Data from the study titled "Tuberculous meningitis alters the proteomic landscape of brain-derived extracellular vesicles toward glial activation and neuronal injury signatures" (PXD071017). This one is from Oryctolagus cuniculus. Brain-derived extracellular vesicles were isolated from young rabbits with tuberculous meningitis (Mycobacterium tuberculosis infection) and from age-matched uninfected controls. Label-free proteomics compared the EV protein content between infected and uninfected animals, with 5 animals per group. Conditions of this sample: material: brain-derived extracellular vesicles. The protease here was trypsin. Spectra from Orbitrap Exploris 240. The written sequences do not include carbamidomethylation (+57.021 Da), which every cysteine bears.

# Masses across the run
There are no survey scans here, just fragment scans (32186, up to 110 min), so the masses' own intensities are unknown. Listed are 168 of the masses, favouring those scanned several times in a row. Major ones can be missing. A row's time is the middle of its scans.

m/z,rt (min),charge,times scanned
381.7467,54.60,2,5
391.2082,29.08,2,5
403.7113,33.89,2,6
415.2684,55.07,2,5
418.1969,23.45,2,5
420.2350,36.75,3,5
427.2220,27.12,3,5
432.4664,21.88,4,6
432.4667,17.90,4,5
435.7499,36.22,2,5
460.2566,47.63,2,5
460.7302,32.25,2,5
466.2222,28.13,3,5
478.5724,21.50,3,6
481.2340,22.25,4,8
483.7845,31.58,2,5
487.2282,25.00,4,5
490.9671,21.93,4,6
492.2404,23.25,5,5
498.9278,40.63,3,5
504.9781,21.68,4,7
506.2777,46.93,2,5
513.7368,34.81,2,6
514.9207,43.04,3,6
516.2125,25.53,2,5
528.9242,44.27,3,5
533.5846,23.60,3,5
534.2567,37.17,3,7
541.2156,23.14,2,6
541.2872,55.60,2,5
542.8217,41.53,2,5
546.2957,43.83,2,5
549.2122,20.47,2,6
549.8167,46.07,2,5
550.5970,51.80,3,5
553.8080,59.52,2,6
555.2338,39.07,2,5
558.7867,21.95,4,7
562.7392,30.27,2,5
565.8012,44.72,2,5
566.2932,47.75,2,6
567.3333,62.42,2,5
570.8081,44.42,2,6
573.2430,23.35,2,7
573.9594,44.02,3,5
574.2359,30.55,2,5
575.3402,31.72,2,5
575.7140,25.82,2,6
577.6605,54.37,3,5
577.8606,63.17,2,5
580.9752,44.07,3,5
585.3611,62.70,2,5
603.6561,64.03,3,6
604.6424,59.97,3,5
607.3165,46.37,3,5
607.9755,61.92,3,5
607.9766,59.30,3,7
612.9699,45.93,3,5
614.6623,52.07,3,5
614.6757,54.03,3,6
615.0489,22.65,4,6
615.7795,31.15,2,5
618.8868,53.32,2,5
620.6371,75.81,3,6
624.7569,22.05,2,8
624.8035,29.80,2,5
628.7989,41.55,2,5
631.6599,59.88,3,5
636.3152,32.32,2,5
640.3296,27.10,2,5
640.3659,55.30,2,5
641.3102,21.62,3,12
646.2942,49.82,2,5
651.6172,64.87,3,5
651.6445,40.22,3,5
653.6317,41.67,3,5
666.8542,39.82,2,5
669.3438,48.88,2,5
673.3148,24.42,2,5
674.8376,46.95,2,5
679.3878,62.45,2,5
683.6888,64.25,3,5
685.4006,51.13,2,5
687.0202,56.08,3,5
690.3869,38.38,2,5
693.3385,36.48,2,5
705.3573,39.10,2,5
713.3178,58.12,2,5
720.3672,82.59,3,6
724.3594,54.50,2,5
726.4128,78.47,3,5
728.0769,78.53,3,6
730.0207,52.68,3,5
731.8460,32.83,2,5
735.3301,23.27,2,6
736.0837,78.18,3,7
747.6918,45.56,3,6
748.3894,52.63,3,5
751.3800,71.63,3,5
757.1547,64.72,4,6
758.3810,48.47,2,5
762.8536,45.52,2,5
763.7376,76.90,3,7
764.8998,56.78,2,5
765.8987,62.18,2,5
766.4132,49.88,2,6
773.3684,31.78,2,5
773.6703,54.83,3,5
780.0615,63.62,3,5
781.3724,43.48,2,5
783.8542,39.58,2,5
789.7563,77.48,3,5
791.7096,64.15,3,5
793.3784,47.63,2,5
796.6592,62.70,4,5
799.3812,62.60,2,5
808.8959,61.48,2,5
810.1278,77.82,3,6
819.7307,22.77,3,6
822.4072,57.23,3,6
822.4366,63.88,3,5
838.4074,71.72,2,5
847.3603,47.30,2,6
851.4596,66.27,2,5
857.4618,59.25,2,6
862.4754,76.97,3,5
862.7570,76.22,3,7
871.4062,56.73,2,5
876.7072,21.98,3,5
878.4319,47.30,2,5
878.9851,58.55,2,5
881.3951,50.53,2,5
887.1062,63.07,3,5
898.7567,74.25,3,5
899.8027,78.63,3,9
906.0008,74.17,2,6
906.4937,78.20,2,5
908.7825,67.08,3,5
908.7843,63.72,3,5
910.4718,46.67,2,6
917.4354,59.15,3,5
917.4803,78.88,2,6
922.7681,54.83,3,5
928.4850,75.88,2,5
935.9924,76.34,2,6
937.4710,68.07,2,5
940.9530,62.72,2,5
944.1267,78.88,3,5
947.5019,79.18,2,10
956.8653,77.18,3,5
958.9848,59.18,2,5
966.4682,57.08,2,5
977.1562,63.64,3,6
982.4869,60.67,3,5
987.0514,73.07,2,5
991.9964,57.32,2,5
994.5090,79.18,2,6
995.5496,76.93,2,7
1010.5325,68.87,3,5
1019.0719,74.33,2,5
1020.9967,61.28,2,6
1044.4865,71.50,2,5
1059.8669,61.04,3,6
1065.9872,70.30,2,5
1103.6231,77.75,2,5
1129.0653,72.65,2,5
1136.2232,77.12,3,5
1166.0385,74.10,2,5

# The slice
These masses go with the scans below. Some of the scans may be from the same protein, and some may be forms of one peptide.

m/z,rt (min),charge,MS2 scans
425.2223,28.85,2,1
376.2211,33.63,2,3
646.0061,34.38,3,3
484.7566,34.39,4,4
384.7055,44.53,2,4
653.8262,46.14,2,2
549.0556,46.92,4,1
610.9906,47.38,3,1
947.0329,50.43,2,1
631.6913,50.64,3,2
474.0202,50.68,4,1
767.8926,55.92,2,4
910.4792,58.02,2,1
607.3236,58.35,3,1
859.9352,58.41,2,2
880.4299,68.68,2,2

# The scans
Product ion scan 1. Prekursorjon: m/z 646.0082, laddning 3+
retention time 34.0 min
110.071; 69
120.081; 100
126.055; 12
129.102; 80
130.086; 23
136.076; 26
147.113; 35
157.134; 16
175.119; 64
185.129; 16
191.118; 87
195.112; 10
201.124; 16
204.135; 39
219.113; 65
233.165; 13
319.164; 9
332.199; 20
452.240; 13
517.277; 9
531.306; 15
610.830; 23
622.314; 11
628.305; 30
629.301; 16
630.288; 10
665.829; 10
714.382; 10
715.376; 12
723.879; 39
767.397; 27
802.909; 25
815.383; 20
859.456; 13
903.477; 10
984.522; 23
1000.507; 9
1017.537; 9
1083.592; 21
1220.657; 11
Best hit: AFLASPEHVNRPINAN[+0.9840]GK (confidence 0.98)
Protein: glutathione transferase (GSTP1, G1U9R0)
Peak labels: 110.071 imm H, 120.081 imm F, 129.102 y1-18, 130.086 y1-17, 147.113 y1, 157.134 int LA-28, 185.129 int LA, 191.118 a2, 204.135 y2, 219.113 b2, 319.164 y3, 332.199 b3, 610.830 y11^2+, 714.382 y7, 723.879 y13^2+, 767.397 y14^2+, 802.909 y15^2+, 859.456 y16^2+, 984.522 y9, 1083.592 y10, 1220.657 y11

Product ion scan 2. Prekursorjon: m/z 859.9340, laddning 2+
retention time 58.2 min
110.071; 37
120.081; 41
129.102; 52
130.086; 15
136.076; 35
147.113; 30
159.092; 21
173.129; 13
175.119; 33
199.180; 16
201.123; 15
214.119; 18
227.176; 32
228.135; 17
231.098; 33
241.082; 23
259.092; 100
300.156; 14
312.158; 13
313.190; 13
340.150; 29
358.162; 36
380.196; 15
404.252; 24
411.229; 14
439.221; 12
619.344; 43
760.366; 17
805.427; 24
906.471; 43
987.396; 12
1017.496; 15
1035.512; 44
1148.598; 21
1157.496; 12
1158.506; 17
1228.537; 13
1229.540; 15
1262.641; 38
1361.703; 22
Best hit: EEVVNLETWSQGSLK (confidence 0.99)
Protein: glutathione transferase (GSTP1, G1U9R0)
Peak labels: 129.102 y1-18, 130.086 y1-17, 147.113 y1, 159.092 imm W, 173.129 int SL-28, 201.123 int SL, 214.119 int VN, 228.135 int NL, 231.098 a2, 241.082 b2-18, 259.092 b2, 313.190 int VVN, 340.150 b3-18, 358.162 b3, 404.252 y4, 439.221 b4-18, 619.344 y6, 805.427 y7, 906.471 y8, 1017.496 y9-18, 1035.512 y9, 1148.598 y10, 1262.641 y11, 1361.703 y12

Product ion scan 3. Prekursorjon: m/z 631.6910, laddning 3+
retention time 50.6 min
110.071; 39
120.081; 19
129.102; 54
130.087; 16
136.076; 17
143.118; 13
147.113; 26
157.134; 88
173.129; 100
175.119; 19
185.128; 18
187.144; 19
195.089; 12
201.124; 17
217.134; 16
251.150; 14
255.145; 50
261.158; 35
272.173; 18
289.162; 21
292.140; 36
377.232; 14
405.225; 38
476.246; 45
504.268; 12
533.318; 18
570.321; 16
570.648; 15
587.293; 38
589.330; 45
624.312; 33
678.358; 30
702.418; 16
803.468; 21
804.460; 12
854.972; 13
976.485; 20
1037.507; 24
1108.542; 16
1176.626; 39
Best hit: ALPGHLKPFETLLSQNK (confidence 0.99)
Protein: glutathione transferase (GSTP1, G1U9R0)
Peak labels: 110.071 imm H, 120.081 imm F, 129.102 y1-18, 130.087 y1-17, 147.113 y1, 157.134 a2, 185.128 b2, 261.158 y2, 292.140 int PGH, 405.225 int LPGH, 476.246 y4, 533.318 int PGHLK, 570.321 y15^3+, 589.330 y5, 702.418 y6, 803.468 y7, 854.972 y15^2+, 1176.626 y10

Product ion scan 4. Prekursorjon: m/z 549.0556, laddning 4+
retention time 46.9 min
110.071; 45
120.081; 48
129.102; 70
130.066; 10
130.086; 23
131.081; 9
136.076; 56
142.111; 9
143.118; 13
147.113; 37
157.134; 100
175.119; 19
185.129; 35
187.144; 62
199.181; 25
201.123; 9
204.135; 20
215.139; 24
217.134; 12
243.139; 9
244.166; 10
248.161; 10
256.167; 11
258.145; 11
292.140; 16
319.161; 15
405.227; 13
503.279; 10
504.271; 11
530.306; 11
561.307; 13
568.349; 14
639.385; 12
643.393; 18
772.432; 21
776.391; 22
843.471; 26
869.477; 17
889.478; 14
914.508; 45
Compared with scan 3, this peptide measures about 300.14 Da heavier. The peaks in common include that scan's b2 and y1. Moved by the same mass: scan 3's y4 to 776.391 (y7 here), y5 to 889.478 (y8 here).
Best hit: ALPGHLKPFETLLSQNKDGK (confidence 0.90)
Protein: glutathione transferase (GSTP1, G1U9R0)
Peak labels: 110.071 imm H, 120.081 imm F, 129.102 y1-18, 130.086 y1-17, 147.113 y1, 157.134 a2, 185.129 b2, 204.135 y2, 292.140 int PGH, 319.161 y3, 405.227 int LPGH, 776.391 y7, 889.478 y8
Looks chimeric with: ALAAELNQLR, charge 2, m/z 549.82; its peaks: 175.119 y1, 256.167 b3, 530.306 y4, 643.393 y5, 772.432 y6, 843.471 y7, 914.508 y8

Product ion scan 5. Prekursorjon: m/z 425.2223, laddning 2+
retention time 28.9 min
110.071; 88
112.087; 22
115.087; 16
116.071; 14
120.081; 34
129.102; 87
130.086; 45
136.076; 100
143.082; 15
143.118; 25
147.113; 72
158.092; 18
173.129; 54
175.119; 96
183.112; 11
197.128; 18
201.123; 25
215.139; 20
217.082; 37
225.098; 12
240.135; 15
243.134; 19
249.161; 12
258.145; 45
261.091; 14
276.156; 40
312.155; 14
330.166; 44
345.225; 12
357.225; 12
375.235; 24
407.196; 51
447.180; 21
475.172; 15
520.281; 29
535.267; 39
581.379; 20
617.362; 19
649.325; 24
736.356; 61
Best hit: LSEIMEK (confidence 0.99)
Protein: Adenylate kinase isoenzyme 1 (AK1, P00569)
Peak labels: 129.102 y1-18, 130.086 y1-17, 147.113 y1, 173.129 a2, 183.112 b2-18, 201.123 b2, 258.145 y2-18, 276.156 y2, 312.155 b3-18, 330.166 b3, 407.196 y3, 520.281 y4, 649.325 y5, 736.356 y6

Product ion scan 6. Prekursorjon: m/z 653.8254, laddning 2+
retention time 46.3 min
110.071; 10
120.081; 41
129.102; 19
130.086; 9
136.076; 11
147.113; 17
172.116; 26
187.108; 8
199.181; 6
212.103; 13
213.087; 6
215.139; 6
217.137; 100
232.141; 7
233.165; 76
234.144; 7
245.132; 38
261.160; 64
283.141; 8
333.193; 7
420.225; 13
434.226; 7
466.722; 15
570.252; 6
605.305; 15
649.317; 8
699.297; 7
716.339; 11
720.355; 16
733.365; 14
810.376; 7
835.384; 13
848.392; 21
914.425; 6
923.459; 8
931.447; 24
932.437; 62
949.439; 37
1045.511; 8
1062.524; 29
Best hit: MLLTDQGQSWK (confidence 0.99)
Protein: glutathione transferase (GSTP1, G1U9R0)
Peak labels: 129.102 y1-18, 130.086 y1-17, 147.113 y1, 217.137 a2, 245.132 b2, 333.193 y2, 420.225 y3, 605.305 y5, 716.339 y6-17, 733.365 y6, 848.392 y7, 949.439 y8, 1062.524 y9
Looks chimeric with: FLIPNASQAESK, charge 2, m/z 652.84; its peaks: 234.144 y2, 261.160 b2, 434.226 y4, 649.317 y6, 720.355 y7, 931.447 y9

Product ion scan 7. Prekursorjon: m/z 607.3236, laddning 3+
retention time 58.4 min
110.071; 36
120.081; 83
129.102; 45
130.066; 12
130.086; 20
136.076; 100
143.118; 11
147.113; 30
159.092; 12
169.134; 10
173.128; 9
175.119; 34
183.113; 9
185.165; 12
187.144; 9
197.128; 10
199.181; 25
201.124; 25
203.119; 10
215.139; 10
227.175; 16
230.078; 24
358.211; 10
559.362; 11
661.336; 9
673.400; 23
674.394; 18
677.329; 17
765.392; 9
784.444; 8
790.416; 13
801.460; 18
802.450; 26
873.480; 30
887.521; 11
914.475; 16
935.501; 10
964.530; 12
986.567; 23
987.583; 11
Best hit: LQDGDLTLYQSNAILR (confidence 0.90)
Protein: glutathione transferase (GSTP1, G1U9R0)
Peak labels: 136.076 imm Y, 175.119 y1, 673.400 y6, 784.444 y7-17, 801.460 y7, 964.530 y8

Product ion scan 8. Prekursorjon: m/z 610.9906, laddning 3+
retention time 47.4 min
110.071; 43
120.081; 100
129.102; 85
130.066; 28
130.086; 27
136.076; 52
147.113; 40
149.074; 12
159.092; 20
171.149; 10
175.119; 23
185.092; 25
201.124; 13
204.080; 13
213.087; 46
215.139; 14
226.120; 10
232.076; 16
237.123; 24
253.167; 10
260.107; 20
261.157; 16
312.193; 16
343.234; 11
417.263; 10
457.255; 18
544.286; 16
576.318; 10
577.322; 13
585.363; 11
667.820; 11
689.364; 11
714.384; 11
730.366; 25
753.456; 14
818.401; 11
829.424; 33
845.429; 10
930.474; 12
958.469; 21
Best hit: KPLVESVPYEEALSNR (confidence 0.90)
Protein: Protein phosphatase 1 regulatory subunit 21 (PPP1R21, A0A5F9CBT4)
Peak labels: 136.076 imm Y, 175.119 y1, 689.364 y6, 753.456 b7, 818.401 y7

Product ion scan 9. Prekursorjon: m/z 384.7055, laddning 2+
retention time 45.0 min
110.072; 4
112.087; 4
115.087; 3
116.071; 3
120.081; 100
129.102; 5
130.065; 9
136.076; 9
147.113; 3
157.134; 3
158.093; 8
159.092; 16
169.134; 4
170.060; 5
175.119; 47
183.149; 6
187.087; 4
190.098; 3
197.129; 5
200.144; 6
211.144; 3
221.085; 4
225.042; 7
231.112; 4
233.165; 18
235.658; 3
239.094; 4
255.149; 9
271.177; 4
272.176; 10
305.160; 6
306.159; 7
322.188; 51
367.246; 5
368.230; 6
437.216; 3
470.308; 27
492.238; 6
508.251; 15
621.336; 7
Best hit: no confident match

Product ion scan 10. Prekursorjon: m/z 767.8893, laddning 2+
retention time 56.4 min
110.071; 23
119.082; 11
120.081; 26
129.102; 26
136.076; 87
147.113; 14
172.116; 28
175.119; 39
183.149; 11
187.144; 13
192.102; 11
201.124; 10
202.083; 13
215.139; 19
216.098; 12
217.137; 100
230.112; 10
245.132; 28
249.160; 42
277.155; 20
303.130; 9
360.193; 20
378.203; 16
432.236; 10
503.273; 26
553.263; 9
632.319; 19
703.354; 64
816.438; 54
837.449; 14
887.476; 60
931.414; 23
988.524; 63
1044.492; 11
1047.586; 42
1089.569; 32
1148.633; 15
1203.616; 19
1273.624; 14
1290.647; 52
Best hit: YITLIYTNYDAGK (confidence 0.99)
Protein: glutathione transferase (GSTP1, G1U9R0)
Peak labels: 129.102 y1-18, 136.076 imm Y, 147.113 y1, 249.160 a2, 277.155 b2, 360.193 b3-18, 378.203 b3, 553.263 y5, 931.414 y8, 1044.492 y9

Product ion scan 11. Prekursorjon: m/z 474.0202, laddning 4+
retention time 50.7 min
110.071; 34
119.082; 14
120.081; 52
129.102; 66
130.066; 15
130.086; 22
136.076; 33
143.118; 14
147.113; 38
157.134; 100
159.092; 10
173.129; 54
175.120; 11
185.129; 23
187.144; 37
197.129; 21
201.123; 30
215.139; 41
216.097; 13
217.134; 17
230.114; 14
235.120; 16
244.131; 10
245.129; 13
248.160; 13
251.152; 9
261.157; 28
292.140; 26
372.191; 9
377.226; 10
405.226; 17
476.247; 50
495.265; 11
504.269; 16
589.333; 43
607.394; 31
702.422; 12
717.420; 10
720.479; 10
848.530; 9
The same neutral mass as scan 3, at another charge and at about the same time. Shared peaks include that scan's b2, y1, y2, y4, y5 and y6.
Best hit: ALPGHLKPFETLLSQNK (confidence 0.90)
Protein: glutathione transferase (GSTP1, G1U9R0)
Peak labels: 110.071 imm H, 120.081 imm F, 129.102 y1-18, 130.086 y1-17, 147.113 y1, 157.134 a2, 173.129 int LS-28, 185.129 b2, 187.144 int TL-28, 197.129 int TL-18, 201.123 int LS, 215.139 int TL, 216.097 int SQ, 217.134 int PF-28, 230.114 y4-17^2+, 244.131 y2-17, 245.129 int PF, 251.152 int HL, 261.157 y2, 292.140 int PGH, 372.191 y3-17, 405.226 int LPGH, 476.247 y4, 589.333 y5, 702.422 y6

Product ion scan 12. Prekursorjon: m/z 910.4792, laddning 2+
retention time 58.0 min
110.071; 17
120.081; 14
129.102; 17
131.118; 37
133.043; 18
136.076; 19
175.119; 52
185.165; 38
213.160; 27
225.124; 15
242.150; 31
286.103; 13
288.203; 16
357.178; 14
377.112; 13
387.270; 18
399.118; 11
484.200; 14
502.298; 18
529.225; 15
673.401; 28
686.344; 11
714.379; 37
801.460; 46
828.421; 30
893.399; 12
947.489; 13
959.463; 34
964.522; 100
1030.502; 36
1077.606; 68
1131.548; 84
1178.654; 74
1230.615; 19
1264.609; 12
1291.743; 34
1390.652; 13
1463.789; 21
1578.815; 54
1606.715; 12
The same neutral mass as scan 7, at another charge and at about the same time. Recurring here: scan 7's y1, y6, y7 and y8.
Best hit: LQDGDLTLYQSNAILR (confidence 0.99)
Protein: glutathione transferase (GSTP1, G1U9R0)
Peak labels: 136.076 imm Y, 175.119 y1, 225.124 b2-17, 242.150 b2, 288.203 y2, 357.178 b3, 529.225 b5, 673.401 y6, 801.460 y7, 947.489 y8-17, 964.522 y8, 1077.606 y9, 1178.654 y10, 1291.743 y11, 1463.789 y13, 1578.815 y14
Looks chimeric with: LVTDCVTAMNPDDVLR, charge 2, m/z 909.94; its peaks: 213.160 b2, 387.270 y3, 502.298 y4, 714.379 y6, 828.421 y7, 959.463 y8, 1030.502 y9, 1131.548 y10, 1230.615 y11, 1390.652 y12, 1606.715 y14

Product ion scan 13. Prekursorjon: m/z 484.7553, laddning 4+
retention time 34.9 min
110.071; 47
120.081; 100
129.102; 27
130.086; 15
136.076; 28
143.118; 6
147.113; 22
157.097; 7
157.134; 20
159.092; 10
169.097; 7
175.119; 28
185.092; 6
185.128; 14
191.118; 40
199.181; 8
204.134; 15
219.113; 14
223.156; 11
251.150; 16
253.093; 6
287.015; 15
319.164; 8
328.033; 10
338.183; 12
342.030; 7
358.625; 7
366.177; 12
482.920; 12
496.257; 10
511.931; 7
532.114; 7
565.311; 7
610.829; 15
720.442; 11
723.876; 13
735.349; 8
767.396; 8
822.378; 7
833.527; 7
The same neutral mass as scan 1, at another charge. Shared peaks include that scan's b2, y1, y2, y3, y11^2+, y13^2+ and y14^2+.
Best hit: AFLASPEHVNRPINAN[+0.9840]GK (confidence 0.85)
Protein: glutathione transferase (GSTP1, G1U9R0)
Peak labels: 110.071 imm H, 120.081 imm F, 129.102 y1-18, 130.086 y1-17, 147.113 y1, 157.097 int SP-28, 157.134 int LA-28, 185.092 int SP, 185.128 int LA, 191.118 a2, 204.134 y2, 219.113 b2, 319.164 y3, 366.177 int EHV, 482.920 y13^3+, 511.931 y14^3+, 610.829 y11^2+, 723.876 y13^2+, 767.396 y14^2+

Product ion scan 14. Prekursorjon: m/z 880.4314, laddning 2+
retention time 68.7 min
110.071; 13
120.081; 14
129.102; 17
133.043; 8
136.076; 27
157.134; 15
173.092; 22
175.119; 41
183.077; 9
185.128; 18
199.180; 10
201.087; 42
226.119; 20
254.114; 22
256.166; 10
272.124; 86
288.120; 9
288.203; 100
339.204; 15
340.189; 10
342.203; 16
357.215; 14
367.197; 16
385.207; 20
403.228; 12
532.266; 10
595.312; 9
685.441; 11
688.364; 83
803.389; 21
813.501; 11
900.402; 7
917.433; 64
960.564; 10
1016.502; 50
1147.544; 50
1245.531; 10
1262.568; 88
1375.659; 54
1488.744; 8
Best hit: EAALLDMVNDGVEDLR (confidence 0.99)
Protein: glutathione transferase (GSTP1, G1U9R0)
Peak labels: 157.134 int AL-28, 173.092 a2, 175.119 y1, 183.077 b2-18, 185.128 int AL, 201.087 b2, 254.114 b3-18, 256.166 int AAL, 272.124 b3, 288.203 y2, 342.203 int LLD, 357.215 a4, 367.197 b4-18, 385.207 b4, 403.228 y3, 595.312 b6-18, 688.364 y6, 803.389 y7, 900.402 y8-17, 917.433 y8, 1016.502 y9, 1147.544 y10, 1245.531 y11-17, 1262.568 y11, 1375.659 y12, 1488.744 y13

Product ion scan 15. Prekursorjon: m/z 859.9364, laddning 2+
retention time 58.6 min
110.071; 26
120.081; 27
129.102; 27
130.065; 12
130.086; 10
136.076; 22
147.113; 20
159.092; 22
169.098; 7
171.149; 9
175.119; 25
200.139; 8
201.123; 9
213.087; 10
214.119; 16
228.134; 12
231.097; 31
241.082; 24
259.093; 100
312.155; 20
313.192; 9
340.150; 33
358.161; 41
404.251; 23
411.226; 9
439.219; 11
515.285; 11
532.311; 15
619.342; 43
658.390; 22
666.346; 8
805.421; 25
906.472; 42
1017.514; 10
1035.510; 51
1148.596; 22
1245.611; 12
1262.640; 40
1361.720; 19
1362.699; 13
Same precursor as scan 2 and at about the same time. The peaks in common include that scan's y4, y6, y7, y8, y9, y10, y11 and y12.
Best hit: EEVVNLETWSQGSLK (confidence 0.99)
Protein: glutathione transferase (GSTP1, G1U9R0)
Peak labels: 129.102 y1-18, 130.086 y1-17, 147.113 y1, 159.092 imm W, 200.139 int NL-28, 201.123 int SL, 214.119 int VN, 228.134 int NL, 231.097 a2, 241.082 b2-18, 259.093 b2, 340.150 b3-18, 358.161 b3, 404.251 y4, 439.219 b4-18, 515.285 y5-17, 532.311 y5, 619.342 y6, 666.346 b6-18, 805.421 y7, 906.472 y8, 1035.510 y9, 1148.596 y10, 1245.611 y11-17, 1262.640 y11, 1361.720 y12

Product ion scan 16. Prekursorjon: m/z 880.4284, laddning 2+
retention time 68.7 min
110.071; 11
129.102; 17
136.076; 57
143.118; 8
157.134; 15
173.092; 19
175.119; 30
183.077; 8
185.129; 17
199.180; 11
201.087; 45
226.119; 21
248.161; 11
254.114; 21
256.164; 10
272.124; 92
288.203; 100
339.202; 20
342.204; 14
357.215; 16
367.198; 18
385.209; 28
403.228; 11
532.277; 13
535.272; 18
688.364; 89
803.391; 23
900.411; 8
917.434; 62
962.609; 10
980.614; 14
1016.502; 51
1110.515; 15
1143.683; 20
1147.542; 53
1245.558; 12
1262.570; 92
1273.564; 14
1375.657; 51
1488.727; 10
The same precursor as scan 14 and at about the same time. The peaks in common include scan 14's y6, y7, y8, y9, y10, y11, y12 and y13.
Best hit: EAALLDMVNDGVEDLR (confidence 0.99)
Protein: glutathione transferase (GSTP1, G1U9R0)
Peak labels: 157.134 int AL-28, 173.092 a2, 175.119 y1, 183.077 b2-18, 185.129 int AL, 201.087 b2, 254.114 b3-18, 256.164 int AAL, 272.124 b3, 288.203 y2, 342.204 int LLD, 357.215 a4, 367.198 b4-18, 385.209 b4, 403.228 y3, 532.277 y4, 688.364 y6, 803.391 y7, 900.411 y8-17, 917.434 y8, 1016.502 y9, 1147.542 y10, 1262.570 y11, 1375.657 y12, 1488.727 y13

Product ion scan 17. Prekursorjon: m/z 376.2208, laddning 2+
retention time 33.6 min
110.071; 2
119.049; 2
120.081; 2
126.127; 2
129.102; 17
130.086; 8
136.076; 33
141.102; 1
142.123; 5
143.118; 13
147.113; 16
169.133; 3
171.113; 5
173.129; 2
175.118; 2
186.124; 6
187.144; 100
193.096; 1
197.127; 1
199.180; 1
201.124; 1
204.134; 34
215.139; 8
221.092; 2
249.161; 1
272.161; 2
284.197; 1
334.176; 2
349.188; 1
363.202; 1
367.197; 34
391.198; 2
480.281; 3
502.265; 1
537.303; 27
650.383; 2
Best hit: TLGIYGK (confidence 0.99)
Protein: glutathione transferase (GSTP1, G1U9R0)
Peak labels: 129.102 y1-18, 130.086 y1-17, 136.076 imm Y, 143.118 int LG-28, 147.113 y1, 171.113 int LG, 186.124 y2-18, 187.144 a2, 193.096 int YG-28, 197.127 b2-18, 204.134 y2, 215.139 b2, 221.092 int YG, 272.161 b3, 284.197 int LGI, 334.176 int GIY, 349.188 y3-18, 367.197 y3, 391.198 int GIYG, 480.281 y4, 537.303 y5, 650.383 y6

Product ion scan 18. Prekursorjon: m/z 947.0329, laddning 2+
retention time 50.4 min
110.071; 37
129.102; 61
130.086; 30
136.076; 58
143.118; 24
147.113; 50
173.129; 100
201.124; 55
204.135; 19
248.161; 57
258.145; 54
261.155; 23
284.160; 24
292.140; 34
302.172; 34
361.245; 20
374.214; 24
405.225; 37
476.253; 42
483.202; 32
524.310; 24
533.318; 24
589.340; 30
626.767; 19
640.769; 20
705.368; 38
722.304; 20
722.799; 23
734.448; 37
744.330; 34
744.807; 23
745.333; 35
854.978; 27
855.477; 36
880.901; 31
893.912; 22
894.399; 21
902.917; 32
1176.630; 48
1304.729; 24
Same neutral mass as scan 3, in a different charge state and at about the same time. Shared peaks include scan 3's y1, y2, y10 and y15^2+.
Best hit: ALPGHLKPFETLLSQNK (confidence 0.90)
Protein: glutathione transferase (GSTP1, G1U9R0)
Peak labels: 110.071 imm H, 129.102 y1-18, 130.086 y1-17, 147.113 y1, 261.155 y2, 292.140 int PGH, 405.225 int LPGH, 476.253 b5, 533.318 int PGHLK, 589.340 b6, 854.978 y15^2+, 855.477 y15^2+ isotope, 1176.630 y10, 1304.729 b12

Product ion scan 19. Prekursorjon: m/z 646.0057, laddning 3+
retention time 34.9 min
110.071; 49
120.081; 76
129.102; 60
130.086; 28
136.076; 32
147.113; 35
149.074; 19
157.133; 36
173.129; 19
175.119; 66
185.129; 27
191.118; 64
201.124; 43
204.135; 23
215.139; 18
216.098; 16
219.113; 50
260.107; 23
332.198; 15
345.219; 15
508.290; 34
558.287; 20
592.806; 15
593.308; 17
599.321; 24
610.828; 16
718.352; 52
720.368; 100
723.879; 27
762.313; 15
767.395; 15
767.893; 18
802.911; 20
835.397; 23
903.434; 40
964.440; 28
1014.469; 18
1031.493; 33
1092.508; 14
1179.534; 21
The same neutral mass as scan 13, in a different charge state and at about the same time. Shared peaks include that scan's b2, y1, y2, y11^2+, y13^2+ and y14^2+.
Best hit: AFLASPEHVNRPINAN[+0.9840]GK (confidence 0.65) / AFLASPEHVN[+0.9840]RPINANGK (confidence 0.10) / AFLASPEHVNRPIN[+0.9840]ANGK (confidence 0.05)
Protein: glutathione transferase (GSTP1, G1U9R0), if the peptide is right
Peak labels for the leading candidate: 110.071 imm H, 120.081 imm F, 129.102 y1-18, 130.086 y1-17, 147.113 y1, 191.118 a2, 204.135 y2, 219.113 b2, 332.198 b3, 610.828 y11^2+, 723.879 y13^2+, 767.395 y14^2+, 767.893 y14^2+ isotope, 802.911 y15^2+

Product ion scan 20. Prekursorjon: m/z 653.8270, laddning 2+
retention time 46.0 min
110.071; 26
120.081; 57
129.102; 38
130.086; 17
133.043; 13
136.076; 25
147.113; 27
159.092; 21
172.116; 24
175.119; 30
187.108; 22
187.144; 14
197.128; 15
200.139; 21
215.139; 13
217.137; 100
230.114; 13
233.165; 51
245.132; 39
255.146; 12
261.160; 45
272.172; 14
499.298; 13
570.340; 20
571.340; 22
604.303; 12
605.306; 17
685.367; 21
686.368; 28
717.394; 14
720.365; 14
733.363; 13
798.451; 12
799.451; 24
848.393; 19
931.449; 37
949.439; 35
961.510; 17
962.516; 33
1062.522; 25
The same precursor as scan 6 and at about the same time. Shared peaks include that scan's b2, y1, y5, y6, y7, y8 and y9.
Best hit: MLLTDQGQSWK (confidence 0.99)
Protein: glutathione transferase (GSTP1, G1U9R0)
Peak labels: 129.102 y1-18, 130.086 y1-17, 147.113 y1, 159.092 imm W, 217.137 a2, 245.132 b2, 605.306 y5, 733.363 y6, 848.393 y7, 949.439 y8, 1062.522 y9
Looks chimeric with: ITQYLDAGGIPR, charge 2, m/z 652.35; its peaks: 175.119 y1, 215.139 b2, 272.172 y2, 499.298 y5, 570.340 y6, 685.367 y7, 798.451 y8, 961.510 y9

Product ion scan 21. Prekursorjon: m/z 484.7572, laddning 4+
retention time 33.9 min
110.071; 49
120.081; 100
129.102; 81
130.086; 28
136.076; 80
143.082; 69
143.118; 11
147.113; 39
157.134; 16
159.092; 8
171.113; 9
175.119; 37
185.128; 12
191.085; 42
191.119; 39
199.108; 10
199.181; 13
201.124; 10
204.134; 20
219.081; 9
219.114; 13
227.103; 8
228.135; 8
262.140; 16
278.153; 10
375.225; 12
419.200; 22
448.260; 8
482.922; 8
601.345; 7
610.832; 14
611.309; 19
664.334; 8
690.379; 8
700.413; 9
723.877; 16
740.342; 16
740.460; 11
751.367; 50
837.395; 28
Same neutral mass as scan 1, in a different charge state and at about the same time. Recurring here: that scan's b2, y1, y2, y11^2+ and y13^2+.
Best hit: AFLASPEHVNRPINAN[+0.9840]GK (confidence 0.65) / AFLASPEHVN[+0.9840]RPINANGK (confidence 0.10) / AFLASPEHVNRPIN[+0.9840]ANGK (confidence 0.10)
Protein: glutathione transferase (GSTP1, G1U9R0)
Peak labels for the leading candidate: 110.071 imm H, 120.081 imm F, 129.102 y1-18, 130.086 y1-17, 147.113 y1, 191.119 a2, 204.134 y2, 219.114 b2, 482.922 y13^3+, 610.832 y11^2+, 723.877 y13^2+

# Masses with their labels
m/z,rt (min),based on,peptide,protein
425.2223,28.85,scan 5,LSEIMEK,AK1
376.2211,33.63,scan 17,TLGIYGK,GSTP1
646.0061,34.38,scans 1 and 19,AFLASPEHVNRPINAN[+0.9840]GK,GSTP1
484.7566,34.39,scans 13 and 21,AFLASPEHVNRPINAN[+0.9840]GK,GSTP1
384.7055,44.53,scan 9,not assigned,-
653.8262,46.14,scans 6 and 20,MLLTDQGQSWK,GSTP1
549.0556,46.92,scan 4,ALPGHLKPFETLLSQNKDGK,GSTP1
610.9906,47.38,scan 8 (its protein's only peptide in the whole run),KPLVESVPYEEALSNR,PPP1R21 (rests on one peptide)
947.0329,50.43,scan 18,ALPGHLKPFETLLSQNK,GSTP1
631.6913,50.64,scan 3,ALPGHLKPFETLLSQNK,GSTP1
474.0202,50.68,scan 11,ALPGHLKPFETLLSQNK,GSTP1
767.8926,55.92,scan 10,YITLIYTNYDAGK,GSTP1
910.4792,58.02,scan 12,LQDGDLTLYQSNAILR,GSTP1
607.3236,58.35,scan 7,LQDGDLTLYQSNAILR,GSTP1
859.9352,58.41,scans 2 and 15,EEVVNLETWSQGSLK,GSTP1
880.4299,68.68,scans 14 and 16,EAALLDMVNDGVEDLR,GSTP1

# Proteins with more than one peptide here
- Scans 1, 2, 3, 4, 6, 7, 10, 11, 12, 13, 14, 15, 16, 17, 18, 20 and 21: 9 peptides of glutathione transferase (GSTP1, G1U9R0). These scans cover residues 246-271, 282-297, 302-308, 312-327, 330-342, 348-367 and 418-435 of its 436 residues. Scan 19 may belong here too.